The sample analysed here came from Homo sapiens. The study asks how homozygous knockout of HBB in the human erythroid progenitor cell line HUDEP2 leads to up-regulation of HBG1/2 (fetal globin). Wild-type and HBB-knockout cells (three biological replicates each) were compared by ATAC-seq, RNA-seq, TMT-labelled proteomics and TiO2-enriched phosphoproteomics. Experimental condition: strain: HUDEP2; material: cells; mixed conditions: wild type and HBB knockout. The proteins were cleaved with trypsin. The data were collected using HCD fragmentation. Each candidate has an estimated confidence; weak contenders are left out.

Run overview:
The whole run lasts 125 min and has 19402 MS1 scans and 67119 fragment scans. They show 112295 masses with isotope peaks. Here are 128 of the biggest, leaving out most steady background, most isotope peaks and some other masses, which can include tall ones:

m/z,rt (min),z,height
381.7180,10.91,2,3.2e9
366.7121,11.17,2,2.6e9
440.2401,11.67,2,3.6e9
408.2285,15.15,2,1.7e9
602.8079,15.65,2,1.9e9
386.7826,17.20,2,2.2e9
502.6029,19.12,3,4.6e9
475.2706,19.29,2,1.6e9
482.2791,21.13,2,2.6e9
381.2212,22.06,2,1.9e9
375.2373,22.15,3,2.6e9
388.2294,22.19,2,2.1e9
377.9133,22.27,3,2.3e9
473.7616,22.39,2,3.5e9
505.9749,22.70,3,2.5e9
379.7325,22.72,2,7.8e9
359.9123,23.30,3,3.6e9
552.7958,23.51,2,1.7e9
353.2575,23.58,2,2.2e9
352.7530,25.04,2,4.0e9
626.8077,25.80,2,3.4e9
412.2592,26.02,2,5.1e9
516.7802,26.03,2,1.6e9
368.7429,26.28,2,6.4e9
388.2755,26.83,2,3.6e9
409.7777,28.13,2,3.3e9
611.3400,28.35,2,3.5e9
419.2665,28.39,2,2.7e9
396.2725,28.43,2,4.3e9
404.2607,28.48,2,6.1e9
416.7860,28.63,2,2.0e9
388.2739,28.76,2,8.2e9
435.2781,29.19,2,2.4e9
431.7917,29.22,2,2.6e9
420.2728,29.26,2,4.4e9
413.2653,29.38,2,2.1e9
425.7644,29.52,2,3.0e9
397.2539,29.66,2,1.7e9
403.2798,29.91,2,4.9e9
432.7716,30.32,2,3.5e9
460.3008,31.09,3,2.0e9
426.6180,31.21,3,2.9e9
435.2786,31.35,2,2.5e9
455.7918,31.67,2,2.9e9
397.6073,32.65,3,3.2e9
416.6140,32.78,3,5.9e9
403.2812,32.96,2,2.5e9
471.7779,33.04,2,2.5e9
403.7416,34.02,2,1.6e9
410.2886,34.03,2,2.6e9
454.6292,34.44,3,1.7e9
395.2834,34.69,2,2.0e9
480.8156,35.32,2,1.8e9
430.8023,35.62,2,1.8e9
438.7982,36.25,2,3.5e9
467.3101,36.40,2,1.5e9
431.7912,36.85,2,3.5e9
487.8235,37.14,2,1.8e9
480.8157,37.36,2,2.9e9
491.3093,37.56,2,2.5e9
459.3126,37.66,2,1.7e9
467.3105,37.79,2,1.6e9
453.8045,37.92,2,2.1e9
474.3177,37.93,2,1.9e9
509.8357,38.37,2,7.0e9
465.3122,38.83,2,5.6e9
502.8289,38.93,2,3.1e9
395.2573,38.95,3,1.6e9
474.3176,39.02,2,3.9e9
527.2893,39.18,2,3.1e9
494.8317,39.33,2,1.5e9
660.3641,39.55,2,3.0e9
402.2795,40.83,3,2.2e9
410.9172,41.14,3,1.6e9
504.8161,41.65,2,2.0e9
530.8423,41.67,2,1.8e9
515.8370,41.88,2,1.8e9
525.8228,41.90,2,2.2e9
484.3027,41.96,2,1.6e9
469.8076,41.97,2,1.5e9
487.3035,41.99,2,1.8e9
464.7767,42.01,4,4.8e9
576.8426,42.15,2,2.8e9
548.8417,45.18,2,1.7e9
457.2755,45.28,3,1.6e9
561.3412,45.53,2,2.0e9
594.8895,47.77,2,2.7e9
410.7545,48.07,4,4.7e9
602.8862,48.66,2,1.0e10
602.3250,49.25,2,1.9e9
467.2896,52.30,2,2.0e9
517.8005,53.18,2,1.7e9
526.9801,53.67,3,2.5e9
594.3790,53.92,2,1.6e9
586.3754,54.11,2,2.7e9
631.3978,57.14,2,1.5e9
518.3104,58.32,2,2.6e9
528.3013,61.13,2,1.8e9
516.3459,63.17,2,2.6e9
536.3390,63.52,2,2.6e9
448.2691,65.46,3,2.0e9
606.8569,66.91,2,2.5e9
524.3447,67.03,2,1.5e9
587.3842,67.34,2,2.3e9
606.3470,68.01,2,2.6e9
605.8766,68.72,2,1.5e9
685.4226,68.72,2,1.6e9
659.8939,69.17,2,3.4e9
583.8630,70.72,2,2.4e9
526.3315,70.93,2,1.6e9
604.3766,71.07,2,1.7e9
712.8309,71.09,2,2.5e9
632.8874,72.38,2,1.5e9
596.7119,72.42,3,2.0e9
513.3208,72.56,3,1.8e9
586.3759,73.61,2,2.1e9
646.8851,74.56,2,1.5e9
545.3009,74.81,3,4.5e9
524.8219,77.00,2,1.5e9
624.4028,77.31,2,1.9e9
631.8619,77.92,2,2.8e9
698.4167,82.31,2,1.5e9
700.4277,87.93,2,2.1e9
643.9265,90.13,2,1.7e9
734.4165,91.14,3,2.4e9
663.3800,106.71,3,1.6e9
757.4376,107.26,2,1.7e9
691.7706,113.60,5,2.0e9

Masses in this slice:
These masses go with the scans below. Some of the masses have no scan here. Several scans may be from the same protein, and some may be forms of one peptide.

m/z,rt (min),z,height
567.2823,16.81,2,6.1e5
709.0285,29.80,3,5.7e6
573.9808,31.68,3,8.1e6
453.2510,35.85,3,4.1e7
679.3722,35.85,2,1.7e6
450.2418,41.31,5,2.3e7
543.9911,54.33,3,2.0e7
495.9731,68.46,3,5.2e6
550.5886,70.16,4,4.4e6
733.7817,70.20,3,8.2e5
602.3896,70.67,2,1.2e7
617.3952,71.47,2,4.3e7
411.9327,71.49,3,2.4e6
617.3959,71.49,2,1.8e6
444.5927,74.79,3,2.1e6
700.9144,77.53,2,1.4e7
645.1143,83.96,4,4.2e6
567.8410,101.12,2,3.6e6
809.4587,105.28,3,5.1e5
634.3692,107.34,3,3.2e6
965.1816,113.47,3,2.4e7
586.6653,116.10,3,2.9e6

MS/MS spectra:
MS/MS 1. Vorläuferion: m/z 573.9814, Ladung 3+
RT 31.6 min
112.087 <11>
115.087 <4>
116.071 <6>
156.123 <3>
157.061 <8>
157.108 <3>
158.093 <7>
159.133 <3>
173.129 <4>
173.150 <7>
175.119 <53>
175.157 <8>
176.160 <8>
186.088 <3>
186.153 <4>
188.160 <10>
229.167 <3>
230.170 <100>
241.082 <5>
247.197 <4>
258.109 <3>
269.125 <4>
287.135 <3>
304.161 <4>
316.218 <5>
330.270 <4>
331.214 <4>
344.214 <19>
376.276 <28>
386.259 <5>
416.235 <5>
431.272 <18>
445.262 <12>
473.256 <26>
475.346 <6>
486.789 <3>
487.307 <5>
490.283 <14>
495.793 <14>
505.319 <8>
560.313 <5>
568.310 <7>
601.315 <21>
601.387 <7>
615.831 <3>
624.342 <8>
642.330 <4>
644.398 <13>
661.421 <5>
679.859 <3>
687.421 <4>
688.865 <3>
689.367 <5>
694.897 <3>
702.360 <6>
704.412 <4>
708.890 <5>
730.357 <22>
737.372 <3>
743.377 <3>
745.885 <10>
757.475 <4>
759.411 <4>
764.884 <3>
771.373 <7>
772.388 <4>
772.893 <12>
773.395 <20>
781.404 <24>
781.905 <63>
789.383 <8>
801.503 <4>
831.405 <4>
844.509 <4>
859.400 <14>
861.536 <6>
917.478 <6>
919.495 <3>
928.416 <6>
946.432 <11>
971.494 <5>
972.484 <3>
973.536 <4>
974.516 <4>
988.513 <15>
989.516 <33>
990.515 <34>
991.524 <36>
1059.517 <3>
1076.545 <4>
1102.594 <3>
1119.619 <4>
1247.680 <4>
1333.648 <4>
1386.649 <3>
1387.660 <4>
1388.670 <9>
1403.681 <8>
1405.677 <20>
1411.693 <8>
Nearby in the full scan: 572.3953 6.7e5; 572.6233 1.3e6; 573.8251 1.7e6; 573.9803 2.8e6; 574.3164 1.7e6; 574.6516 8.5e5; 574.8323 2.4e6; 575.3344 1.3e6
First choice: [TMT6plex]-NEQEESIK[TMT6plex]ER (very strong, 99%)
Explained peaks: y1 at 175.119, y2 at 304.161, y3 at 661.421, y3^2 at 331.214, y5 at 861.536, y5^2 at 431.272, y6^2 at 495.793, y7 at 1119.619, y7^2 at 560.313, y8 at 1247.680, y8^2 at 624.342, y9^2 at 688.865, b1 at 344.214, b2 at 473.256, b3 at 601.315, b4 at 730.357, b5 at 859.400, b6 at 946.432, b7 at 1059.517, b8^2 at 708.890, y1-H2O at 157.108, y1-NH3 at 158.093, y2-NH3 at 287.135, y3-NH3 at 644.398, y4-NH3 at 757.475, y5-NH3 at 844.509, y6-H2O^2 at 486.789, y7-NH3 at 1102.594, y8-NH3^2 at 615.831, y9-H2O^2 at 679.859, b6-H2O at 928.416, a1 at 316.218, a2 at 445.262, a4 at 702.360, a5 at 831.405, p-NH3^3 at 568.310, internal-ESIK[TMT6plex] at 687.421, imm(R-NH3) at 112.087, intact tag at 230.170

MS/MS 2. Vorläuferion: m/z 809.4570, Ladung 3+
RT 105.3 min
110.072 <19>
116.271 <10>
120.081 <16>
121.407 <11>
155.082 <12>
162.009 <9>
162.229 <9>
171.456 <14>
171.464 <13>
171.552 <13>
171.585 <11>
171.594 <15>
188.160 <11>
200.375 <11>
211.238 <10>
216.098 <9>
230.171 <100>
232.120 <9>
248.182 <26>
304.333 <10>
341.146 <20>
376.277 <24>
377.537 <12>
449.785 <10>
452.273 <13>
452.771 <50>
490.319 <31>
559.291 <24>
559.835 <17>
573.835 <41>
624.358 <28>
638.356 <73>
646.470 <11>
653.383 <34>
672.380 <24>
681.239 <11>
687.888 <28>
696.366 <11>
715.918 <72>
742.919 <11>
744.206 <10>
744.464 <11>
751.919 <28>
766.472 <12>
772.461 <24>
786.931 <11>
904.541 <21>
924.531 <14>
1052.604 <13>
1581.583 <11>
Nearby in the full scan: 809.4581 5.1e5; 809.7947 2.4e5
First choice: [TMT6plex]-MK[TMT6plex]ADLEEVQSALYNK[TMT6plex] (very strong, 99%)
Explained peaks: y1 at 376.277, y2 at 490.319, y3 at 653.383, y4 at 766.472, y6 at 924.531, y7 at 1052.604, b4 at 904.541, b4^2 at 452.771, b6^2 at 573.835, b7^2 at 638.356, b8^2 at 687.888, b9^2 at 751.919, y10-H2O^2 at 696.366, b9-H2O^2 at 742.919, intact tag at 230.171

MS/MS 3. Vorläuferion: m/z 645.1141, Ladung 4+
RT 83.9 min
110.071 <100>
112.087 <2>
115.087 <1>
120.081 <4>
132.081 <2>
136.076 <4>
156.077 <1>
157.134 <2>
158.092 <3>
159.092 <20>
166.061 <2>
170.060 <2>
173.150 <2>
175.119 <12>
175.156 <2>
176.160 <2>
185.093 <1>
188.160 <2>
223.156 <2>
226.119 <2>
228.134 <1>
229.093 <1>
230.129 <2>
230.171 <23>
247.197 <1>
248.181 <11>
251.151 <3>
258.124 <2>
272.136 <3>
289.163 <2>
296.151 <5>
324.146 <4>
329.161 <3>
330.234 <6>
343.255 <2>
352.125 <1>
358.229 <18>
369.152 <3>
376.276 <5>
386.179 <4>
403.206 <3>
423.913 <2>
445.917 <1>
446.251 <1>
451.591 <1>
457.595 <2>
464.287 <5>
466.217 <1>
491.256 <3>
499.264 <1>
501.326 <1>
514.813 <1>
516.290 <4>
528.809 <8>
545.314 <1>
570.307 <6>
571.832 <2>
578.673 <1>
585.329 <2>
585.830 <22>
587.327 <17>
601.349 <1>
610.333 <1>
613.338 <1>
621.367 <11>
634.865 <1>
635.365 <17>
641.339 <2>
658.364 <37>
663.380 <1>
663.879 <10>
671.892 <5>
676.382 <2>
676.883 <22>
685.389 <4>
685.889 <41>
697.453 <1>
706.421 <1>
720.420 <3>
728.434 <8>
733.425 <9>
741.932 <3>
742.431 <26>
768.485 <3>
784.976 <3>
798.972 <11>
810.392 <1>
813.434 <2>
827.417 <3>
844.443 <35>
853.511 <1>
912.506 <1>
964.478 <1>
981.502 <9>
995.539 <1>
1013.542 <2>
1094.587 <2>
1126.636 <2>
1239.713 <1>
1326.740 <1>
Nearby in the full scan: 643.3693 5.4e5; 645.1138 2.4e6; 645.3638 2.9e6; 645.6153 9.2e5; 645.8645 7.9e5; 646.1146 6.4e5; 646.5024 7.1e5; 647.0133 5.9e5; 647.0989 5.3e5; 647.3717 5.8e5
First choice: [TMT6plex]-QPDK[TMT6plex]ENVTLLHWAAINNR (very strong, 99%)
Explained peaks: y1 at 175.119, y2 at 289.163, y3 at 403.206, y4 at 516.290, y5 at 587.327, y6 at 658.364, y7 at 844.443, y8 at 981.502, y8^2 at 491.256, y9 at 1094.587, b1 at 358.229, b3 at 570.307, b4^2 at 464.287, b5^2 at 528.809, b6^2 at 585.830, b7^2 at 635.365, b8^2 at 685.889, b9^2 at 742.431, b10^2 at 798.972, b11^3 at 578.673, y1-NH3 at 158.092, y2-NH3 at 272.136, y3-NH3 at 386.179, y4-NH3 at 499.264, y6-NH3 at 641.339, y7-NH3 at 827.417, y8-NH3 at 964.478, b8-H2O^2 at 676.883, b9-H2O^2 at 733.425, a1 at 330.234, internal-LH-CO at 223.156, internal-IN at 228.134, internal-NN at 229.093, internal-WA-CO at 230.129, internal-LH at 251.151, internal-WA at 258.124, internal-HW-CO at 296.151, internal-HW at 324.146, internal-WAA at 329.161, internal-HWAA at 466.217, internal-K[TMT6plex]EN at 601.349, internal-PDK[TMT6plex]EN at 813.434, internal-PDK[TMT6plex]ENV at 912.506, imm(H) at 110.071, imm(R-NH3) at 112.087, imm(W) at 159.092, intact tag at 230.171

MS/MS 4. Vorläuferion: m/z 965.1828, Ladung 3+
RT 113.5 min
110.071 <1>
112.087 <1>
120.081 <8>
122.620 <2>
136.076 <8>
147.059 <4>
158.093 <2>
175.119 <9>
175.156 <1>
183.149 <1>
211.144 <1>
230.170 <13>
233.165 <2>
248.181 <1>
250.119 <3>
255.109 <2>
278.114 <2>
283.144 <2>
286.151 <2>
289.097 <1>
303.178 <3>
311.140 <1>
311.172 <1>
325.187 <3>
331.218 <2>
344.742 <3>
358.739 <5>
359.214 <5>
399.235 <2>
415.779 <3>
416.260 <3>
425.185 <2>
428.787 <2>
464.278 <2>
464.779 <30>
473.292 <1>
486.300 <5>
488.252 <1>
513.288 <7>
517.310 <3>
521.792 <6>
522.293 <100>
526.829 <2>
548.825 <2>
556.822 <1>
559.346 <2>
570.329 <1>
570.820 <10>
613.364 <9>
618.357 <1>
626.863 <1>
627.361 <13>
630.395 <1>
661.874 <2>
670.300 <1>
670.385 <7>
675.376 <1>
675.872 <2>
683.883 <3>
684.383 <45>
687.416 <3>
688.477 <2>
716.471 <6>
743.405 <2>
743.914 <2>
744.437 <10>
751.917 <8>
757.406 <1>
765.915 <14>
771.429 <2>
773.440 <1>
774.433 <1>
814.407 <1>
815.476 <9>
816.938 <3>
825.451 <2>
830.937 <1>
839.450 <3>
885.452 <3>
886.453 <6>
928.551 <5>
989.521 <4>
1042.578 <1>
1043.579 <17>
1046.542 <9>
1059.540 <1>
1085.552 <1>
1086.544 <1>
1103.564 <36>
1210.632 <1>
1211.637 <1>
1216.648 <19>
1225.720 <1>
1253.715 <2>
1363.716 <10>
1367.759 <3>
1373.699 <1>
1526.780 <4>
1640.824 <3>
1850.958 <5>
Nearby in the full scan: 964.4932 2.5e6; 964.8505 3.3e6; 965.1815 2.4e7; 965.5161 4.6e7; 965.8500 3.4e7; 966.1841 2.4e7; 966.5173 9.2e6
First choice: [+229.1629]-EK[+229.1629]PDDPLNYFLGGC[+71.0371]AGGLTLGAR (strong, 90%)
Explained peaks: y1 at 175.119, y3 at 303.178, y4 at 416.260, y5 at 517.310, y6 at 630.395, y7 at 687.416, y8 at 744.437, y9 at 815.476, y10 at 989.521, y11 at 1046.542, y12 at 1103.564, y13 at 1216.648, y14 at 1363.716, y15 at 1526.780, y16 at 1640.824, y18 at 1850.958, b1 at 359.214, b2 at 716.471, b2^2 at 358.739, b4 at 928.551, b4^2 at 464.779, b5 at 1043.579, b5^2 at 522.293, b6^2 at 570.820, b7 at 1253.715, b7^2 at 627.361, b8 at 1367.759, b8^2 at 684.383, b9^2 at 765.915, b10^2 at 839.450, y1-NH3 at 158.093, y3-NH3 at 286.151, y4-NH3 at 399.235, y6-NH3 at 613.364, y7-NH3 at 670.385, y12-H2O at 1085.552, y12-NH3 at 1086.544, b5-H2O^2 at 513.288, b7-H2O^2 at 618.357, b8-H2O^2 at 675.376, b8-NH3^2 at 675.872, b9-NH3^2 at 757.406, b10-NH3^2 at 830.937, a1 at 331.218, a2 at 688.477, a7 at 1225.720, internal-PL-CO at 183.149, internal-PL at 211.144, internal-NY-CO at 250.119, internal-NY at 278.114, internal-YF-CO at 283.144, internal-GGC[+71.0371] at 289.097, internal-YF at 311.140, internal-PLN at 325.187, internal-NYF at 425.185, internal-PLNY at 488.252, imm(R-NH3) at 112.087, imm(F) at 120.081, imm(Y) at 136.076, intact tag at 230.170

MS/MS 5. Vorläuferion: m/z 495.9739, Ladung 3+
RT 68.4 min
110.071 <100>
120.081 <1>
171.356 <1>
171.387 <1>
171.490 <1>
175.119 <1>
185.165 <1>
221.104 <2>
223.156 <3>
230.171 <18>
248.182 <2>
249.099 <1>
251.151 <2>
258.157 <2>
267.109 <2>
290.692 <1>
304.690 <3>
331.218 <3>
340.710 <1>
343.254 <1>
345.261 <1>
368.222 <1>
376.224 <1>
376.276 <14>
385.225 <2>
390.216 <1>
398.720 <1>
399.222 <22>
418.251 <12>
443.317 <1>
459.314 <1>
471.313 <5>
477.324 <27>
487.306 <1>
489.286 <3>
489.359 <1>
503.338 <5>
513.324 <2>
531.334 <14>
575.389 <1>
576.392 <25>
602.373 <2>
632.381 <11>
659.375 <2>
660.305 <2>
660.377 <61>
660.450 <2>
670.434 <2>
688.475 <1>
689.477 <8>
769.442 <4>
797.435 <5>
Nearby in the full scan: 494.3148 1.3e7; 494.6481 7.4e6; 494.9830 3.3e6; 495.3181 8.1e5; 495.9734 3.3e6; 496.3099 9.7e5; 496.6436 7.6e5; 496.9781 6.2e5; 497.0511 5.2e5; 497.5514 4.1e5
First choice: [TMT6plex]-TSLEHLVTK[TMT6plex] (very strong, 99%)
Explained peaks: y1 at 376.276, y2 at 477.324, y3 at 576.392, y4 at 689.477, b1 at 331.218, b2 at 418.251, b3 at 531.334, b4 at 660.377, b5 at 797.435, b5^2 at 399.222, y2-H2O at 459.314, b3-H2O at 513.324, b5-H2O^2 at 390.216, a3 at 503.338, a4 at 632.381, a5 at 769.442, internal-HL-CO at 223.156, internal-EH-H2O at 249.099, internal-HL at 251.151, internal-EH at 267.109, imm(H) at 110.071, intact tag at 230.171

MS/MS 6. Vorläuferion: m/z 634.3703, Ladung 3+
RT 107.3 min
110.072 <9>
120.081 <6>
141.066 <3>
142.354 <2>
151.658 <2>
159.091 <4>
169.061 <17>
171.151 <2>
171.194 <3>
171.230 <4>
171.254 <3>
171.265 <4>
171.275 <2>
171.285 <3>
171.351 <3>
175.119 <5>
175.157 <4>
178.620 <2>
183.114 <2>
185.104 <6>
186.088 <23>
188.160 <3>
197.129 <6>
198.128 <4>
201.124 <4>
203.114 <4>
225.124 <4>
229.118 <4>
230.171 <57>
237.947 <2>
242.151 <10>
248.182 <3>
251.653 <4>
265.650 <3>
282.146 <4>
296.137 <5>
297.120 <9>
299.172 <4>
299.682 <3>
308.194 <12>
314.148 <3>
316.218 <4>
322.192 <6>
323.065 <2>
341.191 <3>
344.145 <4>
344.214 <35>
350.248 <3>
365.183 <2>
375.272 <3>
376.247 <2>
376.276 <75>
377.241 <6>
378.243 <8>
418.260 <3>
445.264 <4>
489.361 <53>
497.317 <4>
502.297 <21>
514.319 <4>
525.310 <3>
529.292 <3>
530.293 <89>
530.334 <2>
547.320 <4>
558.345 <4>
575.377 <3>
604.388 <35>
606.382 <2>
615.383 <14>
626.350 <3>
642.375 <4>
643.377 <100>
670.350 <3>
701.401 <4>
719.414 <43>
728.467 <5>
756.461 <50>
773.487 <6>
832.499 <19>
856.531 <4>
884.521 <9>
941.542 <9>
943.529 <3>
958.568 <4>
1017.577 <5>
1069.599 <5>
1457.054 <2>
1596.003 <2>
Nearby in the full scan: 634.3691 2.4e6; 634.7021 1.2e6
First choice: [TMT6plex]-NWLLQGQLDDIK[TMT6plex] (very strong, 99%)
Explained peaks: y1 at 376.276, y2 at 489.361, y3 at 604.388, y4 at 719.414, y5 at 832.499, y7 at 1017.577, b1 at 344.214, b2 at 530.293, b3 at 643.377, b4 at 756.461, b5 at 884.521, b6 at 941.542, b7 at 1069.599, y4-H2O at 701.401, y6-NH3 at 943.529, b3-NH3 at 626.350, a1 at 316.218, a2 at 502.297, a3 at 615.383, a4 at 728.467, a5 at 856.531, internal-QG at 186.088, internal-LD-CO at 201.124, internal-LD at 229.118, internal-LQ at 242.151, internal-LQG at 299.172, internal-QGQ at 314.148, internal-LDD at 344.145, imm(W) at 159.091, intact tag at 230.171

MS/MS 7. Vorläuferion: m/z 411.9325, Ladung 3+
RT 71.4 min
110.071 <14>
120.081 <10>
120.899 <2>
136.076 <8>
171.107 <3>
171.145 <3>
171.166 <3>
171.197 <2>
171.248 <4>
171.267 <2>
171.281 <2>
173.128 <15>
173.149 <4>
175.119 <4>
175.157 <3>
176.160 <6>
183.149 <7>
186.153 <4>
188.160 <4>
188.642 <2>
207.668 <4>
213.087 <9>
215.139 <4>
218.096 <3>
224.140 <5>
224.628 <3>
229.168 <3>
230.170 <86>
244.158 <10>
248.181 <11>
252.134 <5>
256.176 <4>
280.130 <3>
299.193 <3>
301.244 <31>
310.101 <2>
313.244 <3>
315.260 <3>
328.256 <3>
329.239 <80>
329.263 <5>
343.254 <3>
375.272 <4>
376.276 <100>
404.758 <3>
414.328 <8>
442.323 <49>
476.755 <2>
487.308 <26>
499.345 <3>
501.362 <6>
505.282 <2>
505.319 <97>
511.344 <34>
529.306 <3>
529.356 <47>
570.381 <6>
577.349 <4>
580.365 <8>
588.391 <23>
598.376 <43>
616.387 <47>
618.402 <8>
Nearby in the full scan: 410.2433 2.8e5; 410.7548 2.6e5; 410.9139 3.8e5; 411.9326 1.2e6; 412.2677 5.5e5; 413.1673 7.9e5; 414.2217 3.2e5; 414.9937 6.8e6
First choice: [TMT6plex]-VISSLEK[TMT6plex] (strong, 95%)
Explained peaks: y1 at 376.276, y1^2 at 188.642, y2 at 505.319, y3 at 618.402, b1 at 329.239, b2 at 442.323, b3 at 529.356, b4 at 616.387, y2-H2O at 487.308, y2-H2O^2 at 244.158, b3-H2O at 511.344, b4-H2O at 598.376, a1 at 301.244, a2 at 414.328, a3 at 501.362, a4 at 588.391, intact tag at 230.170

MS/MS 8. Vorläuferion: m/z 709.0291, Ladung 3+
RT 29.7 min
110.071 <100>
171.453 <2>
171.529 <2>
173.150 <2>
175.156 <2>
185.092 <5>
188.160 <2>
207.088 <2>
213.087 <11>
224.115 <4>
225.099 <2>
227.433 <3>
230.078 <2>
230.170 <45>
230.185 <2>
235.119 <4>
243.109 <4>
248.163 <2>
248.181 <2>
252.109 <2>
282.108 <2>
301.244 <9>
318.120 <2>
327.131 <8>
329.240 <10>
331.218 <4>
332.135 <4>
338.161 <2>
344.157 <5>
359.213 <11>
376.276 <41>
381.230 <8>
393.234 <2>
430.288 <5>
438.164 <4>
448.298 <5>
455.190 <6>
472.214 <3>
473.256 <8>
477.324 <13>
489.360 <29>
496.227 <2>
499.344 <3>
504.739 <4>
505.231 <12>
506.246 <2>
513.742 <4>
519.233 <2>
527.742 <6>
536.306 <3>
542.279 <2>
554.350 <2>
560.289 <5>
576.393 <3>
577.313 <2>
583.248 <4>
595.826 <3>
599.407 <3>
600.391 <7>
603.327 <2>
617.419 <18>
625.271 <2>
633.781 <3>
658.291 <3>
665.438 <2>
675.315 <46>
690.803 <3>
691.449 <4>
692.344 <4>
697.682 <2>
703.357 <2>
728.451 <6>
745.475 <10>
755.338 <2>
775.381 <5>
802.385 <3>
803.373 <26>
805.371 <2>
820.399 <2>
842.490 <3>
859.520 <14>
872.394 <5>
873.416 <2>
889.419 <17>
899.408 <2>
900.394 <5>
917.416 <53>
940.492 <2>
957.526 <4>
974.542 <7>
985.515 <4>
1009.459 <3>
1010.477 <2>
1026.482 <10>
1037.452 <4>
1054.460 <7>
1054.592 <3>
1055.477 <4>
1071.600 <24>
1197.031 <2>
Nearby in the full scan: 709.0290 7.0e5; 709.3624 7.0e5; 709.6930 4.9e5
First choice: [TMT6plex]-ENSDQNHPDNQQLK[TMT6plex] (very strong, 99%)
Explained peaks: y1 at 376.276, y2 at 489.360, y3 at 617.419, y4 at 745.475, y5 at 859.520, y6 at 974.542, y7 at 1071.600, y7^2 at 536.306, b1 at 359.213, b2 at 473.256, b3 at 560.289, b4 at 675.315, b5 at 803.373, b6 at 917.416, b7^2 at 527.742, b9^2 at 633.781, b10^2 at 690.803, y3-H2O at 599.407, y3-NH3 at 600.391, y4-NH3 at 728.451, y5-NH3 at 842.490, y6-NH3 at 957.526, y8-H2O^2 at 595.826, b3-H2O at 542.279, b4-NH3 at 658.291, b6-H2O at 899.408, b6-NH3 at 900.394, b7-NH3 at 1037.452, b7-NH3^2 at 519.233, b9-NH3^2 at 625.271, a1 at 331.218, a5 at 775.381, a6 at 889.419, p-NH3^3 at 703.357, internal-PD-CO at 185.092, internal-PD at 213.087, internal-NH-CO at 224.115, internal-DN at 230.078, internal-HP at 235.119, internal-QN at 243.109, internal-NH at 252.109, internal-PDN at 327.131, internal-PDNQ at 455.190, internal-PDNQQ at 583.248, imm(H) at 110.071, intact tag at 230.170

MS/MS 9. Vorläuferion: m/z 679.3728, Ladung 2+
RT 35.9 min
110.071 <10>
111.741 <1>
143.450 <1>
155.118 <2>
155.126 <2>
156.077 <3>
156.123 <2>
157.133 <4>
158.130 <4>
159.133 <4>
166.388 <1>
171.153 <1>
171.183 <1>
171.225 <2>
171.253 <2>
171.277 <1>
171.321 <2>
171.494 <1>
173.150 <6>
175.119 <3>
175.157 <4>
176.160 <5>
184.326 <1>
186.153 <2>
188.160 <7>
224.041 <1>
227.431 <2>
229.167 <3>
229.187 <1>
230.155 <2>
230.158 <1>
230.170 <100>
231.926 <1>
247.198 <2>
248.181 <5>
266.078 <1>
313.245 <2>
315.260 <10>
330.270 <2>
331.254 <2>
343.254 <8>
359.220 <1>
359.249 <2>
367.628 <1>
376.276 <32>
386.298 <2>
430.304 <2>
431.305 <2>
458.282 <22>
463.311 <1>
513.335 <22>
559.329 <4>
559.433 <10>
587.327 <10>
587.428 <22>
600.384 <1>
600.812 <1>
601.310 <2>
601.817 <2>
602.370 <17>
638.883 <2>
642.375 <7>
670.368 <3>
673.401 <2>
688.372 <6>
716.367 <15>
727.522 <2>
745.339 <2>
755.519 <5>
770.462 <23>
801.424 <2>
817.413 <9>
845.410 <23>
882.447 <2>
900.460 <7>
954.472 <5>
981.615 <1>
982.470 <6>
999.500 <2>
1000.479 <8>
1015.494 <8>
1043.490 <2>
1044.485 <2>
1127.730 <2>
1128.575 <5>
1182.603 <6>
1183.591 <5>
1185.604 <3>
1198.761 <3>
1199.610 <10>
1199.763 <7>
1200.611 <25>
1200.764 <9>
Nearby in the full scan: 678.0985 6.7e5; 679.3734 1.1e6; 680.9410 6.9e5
First choice: [TMT6plex]-LDEEEHK[TMT6plex] (very strong, 99%)
Explained peaks: y1 at 376.276, y2 at 513.335, y3 at 642.375, y5 at 900.460, y6 at 1015.494, b1 at 343.254, b2 at 458.282, b3 at 587.327, b4 at 716.367, b5 at 845.410, b6 at 982.470, y1-NH3 at 359.249, y5-H2O at 882.447, a1 at 315.260, a3 at 559.329, a4 at 688.372, a5 at 817.413, a6 at 954.472, p-H2O^2 at 670.368, imm(H) at 110.071, intact tag at 230.170

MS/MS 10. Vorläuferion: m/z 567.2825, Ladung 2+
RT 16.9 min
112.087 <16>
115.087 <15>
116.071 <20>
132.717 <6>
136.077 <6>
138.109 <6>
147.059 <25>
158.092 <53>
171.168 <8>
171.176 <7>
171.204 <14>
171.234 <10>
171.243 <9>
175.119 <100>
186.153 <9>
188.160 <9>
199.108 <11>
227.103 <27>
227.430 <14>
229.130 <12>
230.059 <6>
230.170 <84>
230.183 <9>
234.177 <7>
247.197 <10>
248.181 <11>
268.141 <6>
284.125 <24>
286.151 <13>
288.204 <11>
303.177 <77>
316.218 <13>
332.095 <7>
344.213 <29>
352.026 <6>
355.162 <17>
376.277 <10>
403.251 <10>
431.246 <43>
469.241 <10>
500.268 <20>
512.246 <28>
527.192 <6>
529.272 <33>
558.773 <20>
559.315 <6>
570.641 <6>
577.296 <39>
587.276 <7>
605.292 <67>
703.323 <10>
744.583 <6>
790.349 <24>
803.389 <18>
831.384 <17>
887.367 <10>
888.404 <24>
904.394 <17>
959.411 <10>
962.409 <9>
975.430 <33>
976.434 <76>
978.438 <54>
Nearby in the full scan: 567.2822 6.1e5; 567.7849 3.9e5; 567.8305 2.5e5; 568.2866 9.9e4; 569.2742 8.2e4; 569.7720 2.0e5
First choice: [+229.1629]-NSC[+71.0371]PEGAR (strong, 85%) / another sequence or form (very weak, 15%)
Explained peaks: y1 at 175.119, y3 at 303.177, y5 at 529.272, y6 at 703.323, y7 at 790.349, b1 at 344.213, b2 at 431.246, b3 at 605.292, b5 at 831.384, b6 at 888.404, y1-NH3 at 158.092, y2-NH3 at 229.130, y3-NH3 at 286.151, y5-NH3 at 512.246, b3-H2O at 587.276, a1 at 316.218, a2 at 403.251, a3 at 577.296, a5 at 803.389, p-NH3^2 at 558.773, internal-PE-CO at 199.108, internal-PE at 227.103, internal-PEG at 284.125, internal-PEGA at 355.162, imm(R-NH3) at 112.087, intact tag at 230.170

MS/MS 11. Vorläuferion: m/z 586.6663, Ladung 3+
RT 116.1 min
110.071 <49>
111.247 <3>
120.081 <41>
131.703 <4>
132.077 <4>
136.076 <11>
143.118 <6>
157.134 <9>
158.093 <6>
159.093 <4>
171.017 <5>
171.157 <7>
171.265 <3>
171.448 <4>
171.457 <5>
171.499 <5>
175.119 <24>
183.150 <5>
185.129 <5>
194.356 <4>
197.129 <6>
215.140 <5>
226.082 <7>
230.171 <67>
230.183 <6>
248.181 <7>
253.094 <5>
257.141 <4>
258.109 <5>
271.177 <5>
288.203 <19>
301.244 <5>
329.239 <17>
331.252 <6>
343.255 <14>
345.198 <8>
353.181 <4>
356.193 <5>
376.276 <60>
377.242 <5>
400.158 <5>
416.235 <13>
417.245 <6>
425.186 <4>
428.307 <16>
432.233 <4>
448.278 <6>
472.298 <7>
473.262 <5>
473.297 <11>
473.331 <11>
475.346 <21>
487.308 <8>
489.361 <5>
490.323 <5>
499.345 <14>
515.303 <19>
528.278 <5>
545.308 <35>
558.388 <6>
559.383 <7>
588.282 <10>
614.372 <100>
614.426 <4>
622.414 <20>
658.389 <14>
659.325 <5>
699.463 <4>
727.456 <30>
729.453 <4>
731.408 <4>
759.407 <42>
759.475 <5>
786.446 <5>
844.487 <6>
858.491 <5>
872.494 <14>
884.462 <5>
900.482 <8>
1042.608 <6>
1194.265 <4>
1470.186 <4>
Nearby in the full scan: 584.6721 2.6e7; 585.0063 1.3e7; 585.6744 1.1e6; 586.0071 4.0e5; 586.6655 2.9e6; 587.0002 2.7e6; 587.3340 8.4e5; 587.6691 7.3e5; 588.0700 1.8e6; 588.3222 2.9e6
First choice: [TMT6plex]-VVADLMNQIQELR (very strong, 99%)
Explained peaks: y1 at 175.119, y2 at 288.203, y3 at 417.245, y4 at 545.308, y5 at 658.389, y6 at 786.446, y7 at 900.482, b1 at 329.239, b2 at 428.307, b3 at 499.345, b4 at 614.372, b5 at 727.456, b6 at 858.491, y1-NH3 at 158.093, y2-NH3 at 271.177, y4-NH3 at 528.278, a1 at 301.244, a5 at 699.463, internal-NQI at 356.193, intact tag at 230.171

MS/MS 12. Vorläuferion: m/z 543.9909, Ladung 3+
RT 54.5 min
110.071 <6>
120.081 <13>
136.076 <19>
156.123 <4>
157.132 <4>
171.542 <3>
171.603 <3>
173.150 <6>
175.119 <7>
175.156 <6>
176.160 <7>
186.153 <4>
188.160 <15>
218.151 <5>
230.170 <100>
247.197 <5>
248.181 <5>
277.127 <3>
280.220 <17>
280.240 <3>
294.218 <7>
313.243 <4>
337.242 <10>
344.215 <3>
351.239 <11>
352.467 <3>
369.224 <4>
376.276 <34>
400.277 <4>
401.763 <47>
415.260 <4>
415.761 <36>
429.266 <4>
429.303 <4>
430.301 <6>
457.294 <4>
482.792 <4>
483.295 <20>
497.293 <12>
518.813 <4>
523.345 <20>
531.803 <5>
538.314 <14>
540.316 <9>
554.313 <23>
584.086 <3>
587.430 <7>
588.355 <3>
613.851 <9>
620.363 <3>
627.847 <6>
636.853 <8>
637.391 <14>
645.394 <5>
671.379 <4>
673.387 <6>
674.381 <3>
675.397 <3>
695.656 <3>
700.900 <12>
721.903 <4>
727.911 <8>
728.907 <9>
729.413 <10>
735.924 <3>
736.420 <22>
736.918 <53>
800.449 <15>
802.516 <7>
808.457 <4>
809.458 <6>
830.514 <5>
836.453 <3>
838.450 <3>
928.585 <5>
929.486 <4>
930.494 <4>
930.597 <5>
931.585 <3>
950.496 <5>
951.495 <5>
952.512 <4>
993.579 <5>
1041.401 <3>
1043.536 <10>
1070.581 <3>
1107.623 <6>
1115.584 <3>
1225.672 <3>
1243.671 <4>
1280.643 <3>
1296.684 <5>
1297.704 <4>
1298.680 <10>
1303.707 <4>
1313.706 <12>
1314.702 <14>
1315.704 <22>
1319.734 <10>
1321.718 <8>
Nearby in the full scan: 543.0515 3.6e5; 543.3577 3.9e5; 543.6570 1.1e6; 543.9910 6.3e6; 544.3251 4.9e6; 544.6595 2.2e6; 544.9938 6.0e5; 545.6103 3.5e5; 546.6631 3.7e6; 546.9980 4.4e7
First choice: [TMT6plex]-K[TMT6plex]NEYNFK[TMT6plex] (very strong, 99%)
Explained peaks: y1 at 376.276, y2 at 523.345, y3 at 637.391, y4 at 800.449, y5 at 929.486, y6 at 1043.536, b1 at 587.430, b1^2 at 294.218, b2^2 at 351.239, b3 at 830.514, b3^2 at 415.761, b4 at 993.579, b4^2 at 497.293, b5 at 1107.623, b5^2 at 554.313, b6^2 at 627.847, y3-NH3 at 620.363, a3 at 802.516, p-NH3^3 at 538.314, imm(F) at 120.081, imm(Y) at 136.076, intact tag at 230.170, y5 M+1 at 930.494

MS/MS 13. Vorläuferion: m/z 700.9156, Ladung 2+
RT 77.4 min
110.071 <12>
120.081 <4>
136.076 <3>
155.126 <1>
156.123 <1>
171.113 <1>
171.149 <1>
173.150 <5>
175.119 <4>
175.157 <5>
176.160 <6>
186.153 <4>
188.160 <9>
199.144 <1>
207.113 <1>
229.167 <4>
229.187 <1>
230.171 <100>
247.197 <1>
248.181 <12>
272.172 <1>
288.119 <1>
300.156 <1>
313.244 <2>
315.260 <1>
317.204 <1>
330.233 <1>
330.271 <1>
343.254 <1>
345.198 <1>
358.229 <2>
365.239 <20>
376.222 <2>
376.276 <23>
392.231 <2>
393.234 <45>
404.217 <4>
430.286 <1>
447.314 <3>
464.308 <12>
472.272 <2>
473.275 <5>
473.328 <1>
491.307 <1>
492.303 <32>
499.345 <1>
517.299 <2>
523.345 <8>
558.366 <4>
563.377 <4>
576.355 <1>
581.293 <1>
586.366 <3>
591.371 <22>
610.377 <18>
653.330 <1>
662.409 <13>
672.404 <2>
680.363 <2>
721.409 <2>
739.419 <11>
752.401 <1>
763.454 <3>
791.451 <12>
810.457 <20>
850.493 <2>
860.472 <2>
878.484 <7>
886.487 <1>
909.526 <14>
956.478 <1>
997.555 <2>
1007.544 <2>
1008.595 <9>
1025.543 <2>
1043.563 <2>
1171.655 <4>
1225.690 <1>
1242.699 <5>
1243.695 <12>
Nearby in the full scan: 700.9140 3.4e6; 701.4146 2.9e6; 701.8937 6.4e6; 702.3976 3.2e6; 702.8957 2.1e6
First choice: [TMT6plex]-YVVAESFK[TMT6plex] (very strong, 99%)
Explained peaks: y1 at 376.276, y2 at 523.345, y3 at 610.377, y4 at 739.419, y5 at 810.457, y6 at 909.526, y7 at 1008.595, b1 at 393.234, b2 at 492.303, b3 at 591.371, b4 at 662.409, b5 at 791.451, b6 at 878.484, b7 at 1025.543, y4-H2O at 721.409, b6-H2O at 860.472, b7-H2O at 1007.544, a1 at 365.239, a2 at 464.308, a3 at 563.377, a5 at 763.454, a6 at 850.493, a7 at 997.555, internal-VA at 171.113, internal-VV-CO at 171.149, internal-VV at 199.144, internal-AES at 288.119, internal-VAE at 300.156, imm(F) at 120.081, imm(Y) at 136.076, intact tag at 230.171

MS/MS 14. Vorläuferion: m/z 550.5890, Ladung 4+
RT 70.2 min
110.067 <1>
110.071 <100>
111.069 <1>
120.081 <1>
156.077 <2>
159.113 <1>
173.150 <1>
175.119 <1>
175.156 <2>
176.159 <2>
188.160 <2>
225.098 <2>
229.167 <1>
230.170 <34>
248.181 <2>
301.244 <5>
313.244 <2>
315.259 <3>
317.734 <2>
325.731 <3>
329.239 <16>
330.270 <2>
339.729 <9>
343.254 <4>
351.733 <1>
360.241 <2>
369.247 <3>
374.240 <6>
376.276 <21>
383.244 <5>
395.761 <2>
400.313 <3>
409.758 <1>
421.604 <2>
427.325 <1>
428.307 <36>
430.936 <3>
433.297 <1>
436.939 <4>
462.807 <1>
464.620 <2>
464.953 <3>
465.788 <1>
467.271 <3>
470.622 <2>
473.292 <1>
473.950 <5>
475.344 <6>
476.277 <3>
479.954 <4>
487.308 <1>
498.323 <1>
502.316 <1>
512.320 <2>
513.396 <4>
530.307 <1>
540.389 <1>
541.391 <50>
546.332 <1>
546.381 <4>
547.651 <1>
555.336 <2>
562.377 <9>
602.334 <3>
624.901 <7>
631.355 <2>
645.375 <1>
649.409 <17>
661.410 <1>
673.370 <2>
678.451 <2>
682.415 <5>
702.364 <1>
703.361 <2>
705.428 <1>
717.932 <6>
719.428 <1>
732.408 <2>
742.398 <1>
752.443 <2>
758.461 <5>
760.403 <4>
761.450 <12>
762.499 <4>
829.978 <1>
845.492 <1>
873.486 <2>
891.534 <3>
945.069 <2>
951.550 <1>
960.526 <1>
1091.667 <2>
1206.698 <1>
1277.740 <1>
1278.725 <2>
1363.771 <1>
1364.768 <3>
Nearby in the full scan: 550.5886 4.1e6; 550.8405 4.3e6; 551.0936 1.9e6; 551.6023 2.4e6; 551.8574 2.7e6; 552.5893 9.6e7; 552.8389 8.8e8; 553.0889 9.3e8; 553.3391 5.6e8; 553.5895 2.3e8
First choice: [TMT6plex]-VVLHSADK[TMT6plex]ELSSVK[TMT6plex] (very strong, 99%)
Explained peaks: y1 at 376.276, y2 at 475.344, y3 at 562.377, y4 at 649.409, y5 at 762.499, y6 at 891.534, y7^2 at 624.901, y8^2 at 682.415, y9^2 at 717.932, y10^2 at 761.450, y11^2 at 829.978, b1 at 329.239, b2 at 428.307, b3 at 541.391, b4 at 678.451, b4^2 at 339.729, b5^2 at 383.244, b7 at 951.550, b7^2 at 476.277, b8^3 at 436.939, b9^2 at 719.428, b9^3 at 479.954, y10-H2O^2 at 752.443, b5-H2O^2 at 374.240, b6-H2O^2 at 409.758, b7-H2O^2 at 467.271, a1 at 301.244, a2 at 400.313, a3 at 513.396, p-NH3^4 at 546.332, internal-HS at 225.098, internal-DK[TMT6plex] at 473.292, internal-K[TMT6plex]E at 487.308, internal-DK[TMT6plex]E at 602.334, internal-ADK[TMT6plex]E at 673.370, imm(H) at 110.071, intact tag at 230.170

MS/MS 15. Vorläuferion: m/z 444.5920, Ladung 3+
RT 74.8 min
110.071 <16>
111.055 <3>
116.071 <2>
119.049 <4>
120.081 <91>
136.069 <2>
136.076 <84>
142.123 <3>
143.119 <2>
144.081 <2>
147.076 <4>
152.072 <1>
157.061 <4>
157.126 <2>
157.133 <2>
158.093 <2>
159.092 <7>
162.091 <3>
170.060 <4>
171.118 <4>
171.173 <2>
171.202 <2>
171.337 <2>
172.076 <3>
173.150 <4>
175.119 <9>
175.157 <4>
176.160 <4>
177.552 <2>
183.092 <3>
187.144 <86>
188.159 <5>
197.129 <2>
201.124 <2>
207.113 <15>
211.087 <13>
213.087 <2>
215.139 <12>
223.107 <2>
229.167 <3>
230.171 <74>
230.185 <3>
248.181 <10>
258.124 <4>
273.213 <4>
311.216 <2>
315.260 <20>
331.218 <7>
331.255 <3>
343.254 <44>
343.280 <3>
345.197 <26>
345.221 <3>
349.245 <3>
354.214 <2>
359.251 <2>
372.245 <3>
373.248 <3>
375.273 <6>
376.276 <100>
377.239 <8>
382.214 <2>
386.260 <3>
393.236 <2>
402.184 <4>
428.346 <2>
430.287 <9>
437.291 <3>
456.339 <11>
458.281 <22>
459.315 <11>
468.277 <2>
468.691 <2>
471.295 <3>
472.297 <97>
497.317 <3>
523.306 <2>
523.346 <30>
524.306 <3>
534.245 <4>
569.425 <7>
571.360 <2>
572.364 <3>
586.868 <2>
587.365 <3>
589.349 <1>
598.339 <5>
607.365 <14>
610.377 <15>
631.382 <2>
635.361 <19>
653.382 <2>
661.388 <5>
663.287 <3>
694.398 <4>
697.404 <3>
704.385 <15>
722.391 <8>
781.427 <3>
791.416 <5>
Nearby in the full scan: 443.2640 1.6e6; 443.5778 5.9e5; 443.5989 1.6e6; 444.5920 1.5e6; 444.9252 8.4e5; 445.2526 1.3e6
First choice: [TMT6plex]-LEYSSFK[TMT6plex] (very strong, 98%)
Explained peaks: y1 at 376.276, y2 at 523.346, y3 at 610.377, y4 at 697.404, b1 at 343.254, b2 at 472.297, b3 at 635.361, b4 at 722.391, y1-NH3 at 359.251, b4-H2O at 704.385, b5-H2O at 791.416, a1 at 315.260, a3 at 607.365, a4 at 694.398, imm(F) at 120.081, imm(Y) at 136.076, intact tag at 230.171

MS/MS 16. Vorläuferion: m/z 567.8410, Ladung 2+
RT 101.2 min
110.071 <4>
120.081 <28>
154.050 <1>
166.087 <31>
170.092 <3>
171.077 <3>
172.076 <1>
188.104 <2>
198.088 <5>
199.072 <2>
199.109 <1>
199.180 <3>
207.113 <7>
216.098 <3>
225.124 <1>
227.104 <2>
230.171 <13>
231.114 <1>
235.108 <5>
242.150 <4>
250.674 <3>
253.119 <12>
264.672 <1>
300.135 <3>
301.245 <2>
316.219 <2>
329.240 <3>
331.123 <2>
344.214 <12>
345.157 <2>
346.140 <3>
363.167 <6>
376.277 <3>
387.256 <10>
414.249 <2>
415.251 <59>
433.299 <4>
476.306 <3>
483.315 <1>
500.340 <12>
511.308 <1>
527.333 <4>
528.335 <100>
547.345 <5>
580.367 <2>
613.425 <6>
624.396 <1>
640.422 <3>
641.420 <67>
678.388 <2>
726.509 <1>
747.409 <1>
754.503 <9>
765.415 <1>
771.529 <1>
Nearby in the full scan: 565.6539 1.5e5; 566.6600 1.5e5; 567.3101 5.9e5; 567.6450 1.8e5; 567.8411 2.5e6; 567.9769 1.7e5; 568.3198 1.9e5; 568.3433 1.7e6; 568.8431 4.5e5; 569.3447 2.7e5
First choice: [TMT6plex]-NAIIIQSF (very strong, 99%)
Explained peaks: y1 at 166.087, y2 at 253.119, b1 at 344.214, b2 at 415.251, b3 at 528.335, b4 at 641.420, b5 at 754.503, y2-H2O at 235.108, y3-H2O at 363.167, b3-NH3 at 511.308, b4-NH3 at 624.396, a1 at 316.219, a2 at 387.256, a3 at 500.340, a4 at 613.425, a5 at 726.509, internal-QS-CO at 188.104, internal-QS-H2O at 198.088, internal-QS at 216.098, internal-IQ at 242.150, imm(F) at 120.081, intact tag at 230.171

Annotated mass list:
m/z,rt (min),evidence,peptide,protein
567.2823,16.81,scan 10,[+229.1629]-NSC[+71.0371]PEGAR,UBE3C
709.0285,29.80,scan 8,[TMT6plex]-ENSDQNHPDNQQLK[TMT6plex],KIF15
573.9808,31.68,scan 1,[TMT6plex]-NEQEESIK[TMT6plex]ER,KIF15
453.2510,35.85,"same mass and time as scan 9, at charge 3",[TMT6plex]-LDEEEHK[TMT6plex],KIF15
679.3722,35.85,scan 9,[TMT6plex]-LDEEEHK[TMT6plex],KIF15
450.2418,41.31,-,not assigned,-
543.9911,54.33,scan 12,[TMT6plex]-K[TMT6plex]NEYNFK[TMT6plex],KIF15
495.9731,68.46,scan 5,[TMT6plex]-TSLEHLVTK[TMT6plex],KIF15
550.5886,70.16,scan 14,[TMT6plex]-VVLHSADK[TMT6plex]ELSSVK[TMT6plex],KIF15
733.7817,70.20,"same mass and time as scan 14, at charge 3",[TMT6plex]-VVLHSADK[TMT6plex]ELSSVK[TMT6plex],KIF15
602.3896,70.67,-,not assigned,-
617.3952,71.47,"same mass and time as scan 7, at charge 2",[TMT6plex]-VISSLEK[TMT6plex],KIF15 (or a close relative)
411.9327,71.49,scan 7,[TMT6plex]-VISSLEK[TMT6plex],KIF15 (or a close relative)
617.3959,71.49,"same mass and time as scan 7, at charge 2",[TMT6plex]-VISSLEK[TMT6plex],KIF15 (or a close relative)
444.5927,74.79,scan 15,[TMT6plex]-LEYSSFK[TMT6plex],KIF15
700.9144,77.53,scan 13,[TMT6plex]-YVVAESFK[TMT6plex],EIF2B1
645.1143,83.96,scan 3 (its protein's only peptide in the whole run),[TMT6plex]-QPDK[TMT6plex]ENVTLLHWAAINNR,ZDHHC17 (rests on one peptide)
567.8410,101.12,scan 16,[TMT6plex]-NAIIIQSF,UBE3C
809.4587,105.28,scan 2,[TMT6plex]-MK[TMT6plex]ADLEEVQSALYNK[TMT6plex],KIF15
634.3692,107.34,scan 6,[TMT6plex]-NWLLQGQLDDIK[TMT6plex],KIF15
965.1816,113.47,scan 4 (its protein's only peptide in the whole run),[+229.1629]-EK[+229.1629]PDDPLNYFLGGC[+71.0371]AGGLTLGAR,NDUFA11 (rests on one peptide)
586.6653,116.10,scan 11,[TMT6plex]-VVADLMNQIQELR,KIF15

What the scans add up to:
- Scans 1, 2, 5, 6, 7, 8, 9, 11, 12, 14 and 15: 11 peptides of Kinesin-like protein KIF15 (KIF15, Q9NS87). These scans cover residues 733-739, 805-825, 969-975, 983-995, 1118-1124, 1171-1179, 1215-1226, 1230-1253 and 1266-1280 of its 1388 residues. 1 of the peptides could also come from a close relative.
- Scans 10 and 16: 2 peptides of Ubiquitin-protein ligase E3C (UBE3C, Q15386). These scans cover residues 48-55 and 250-257 of its 1083 residues.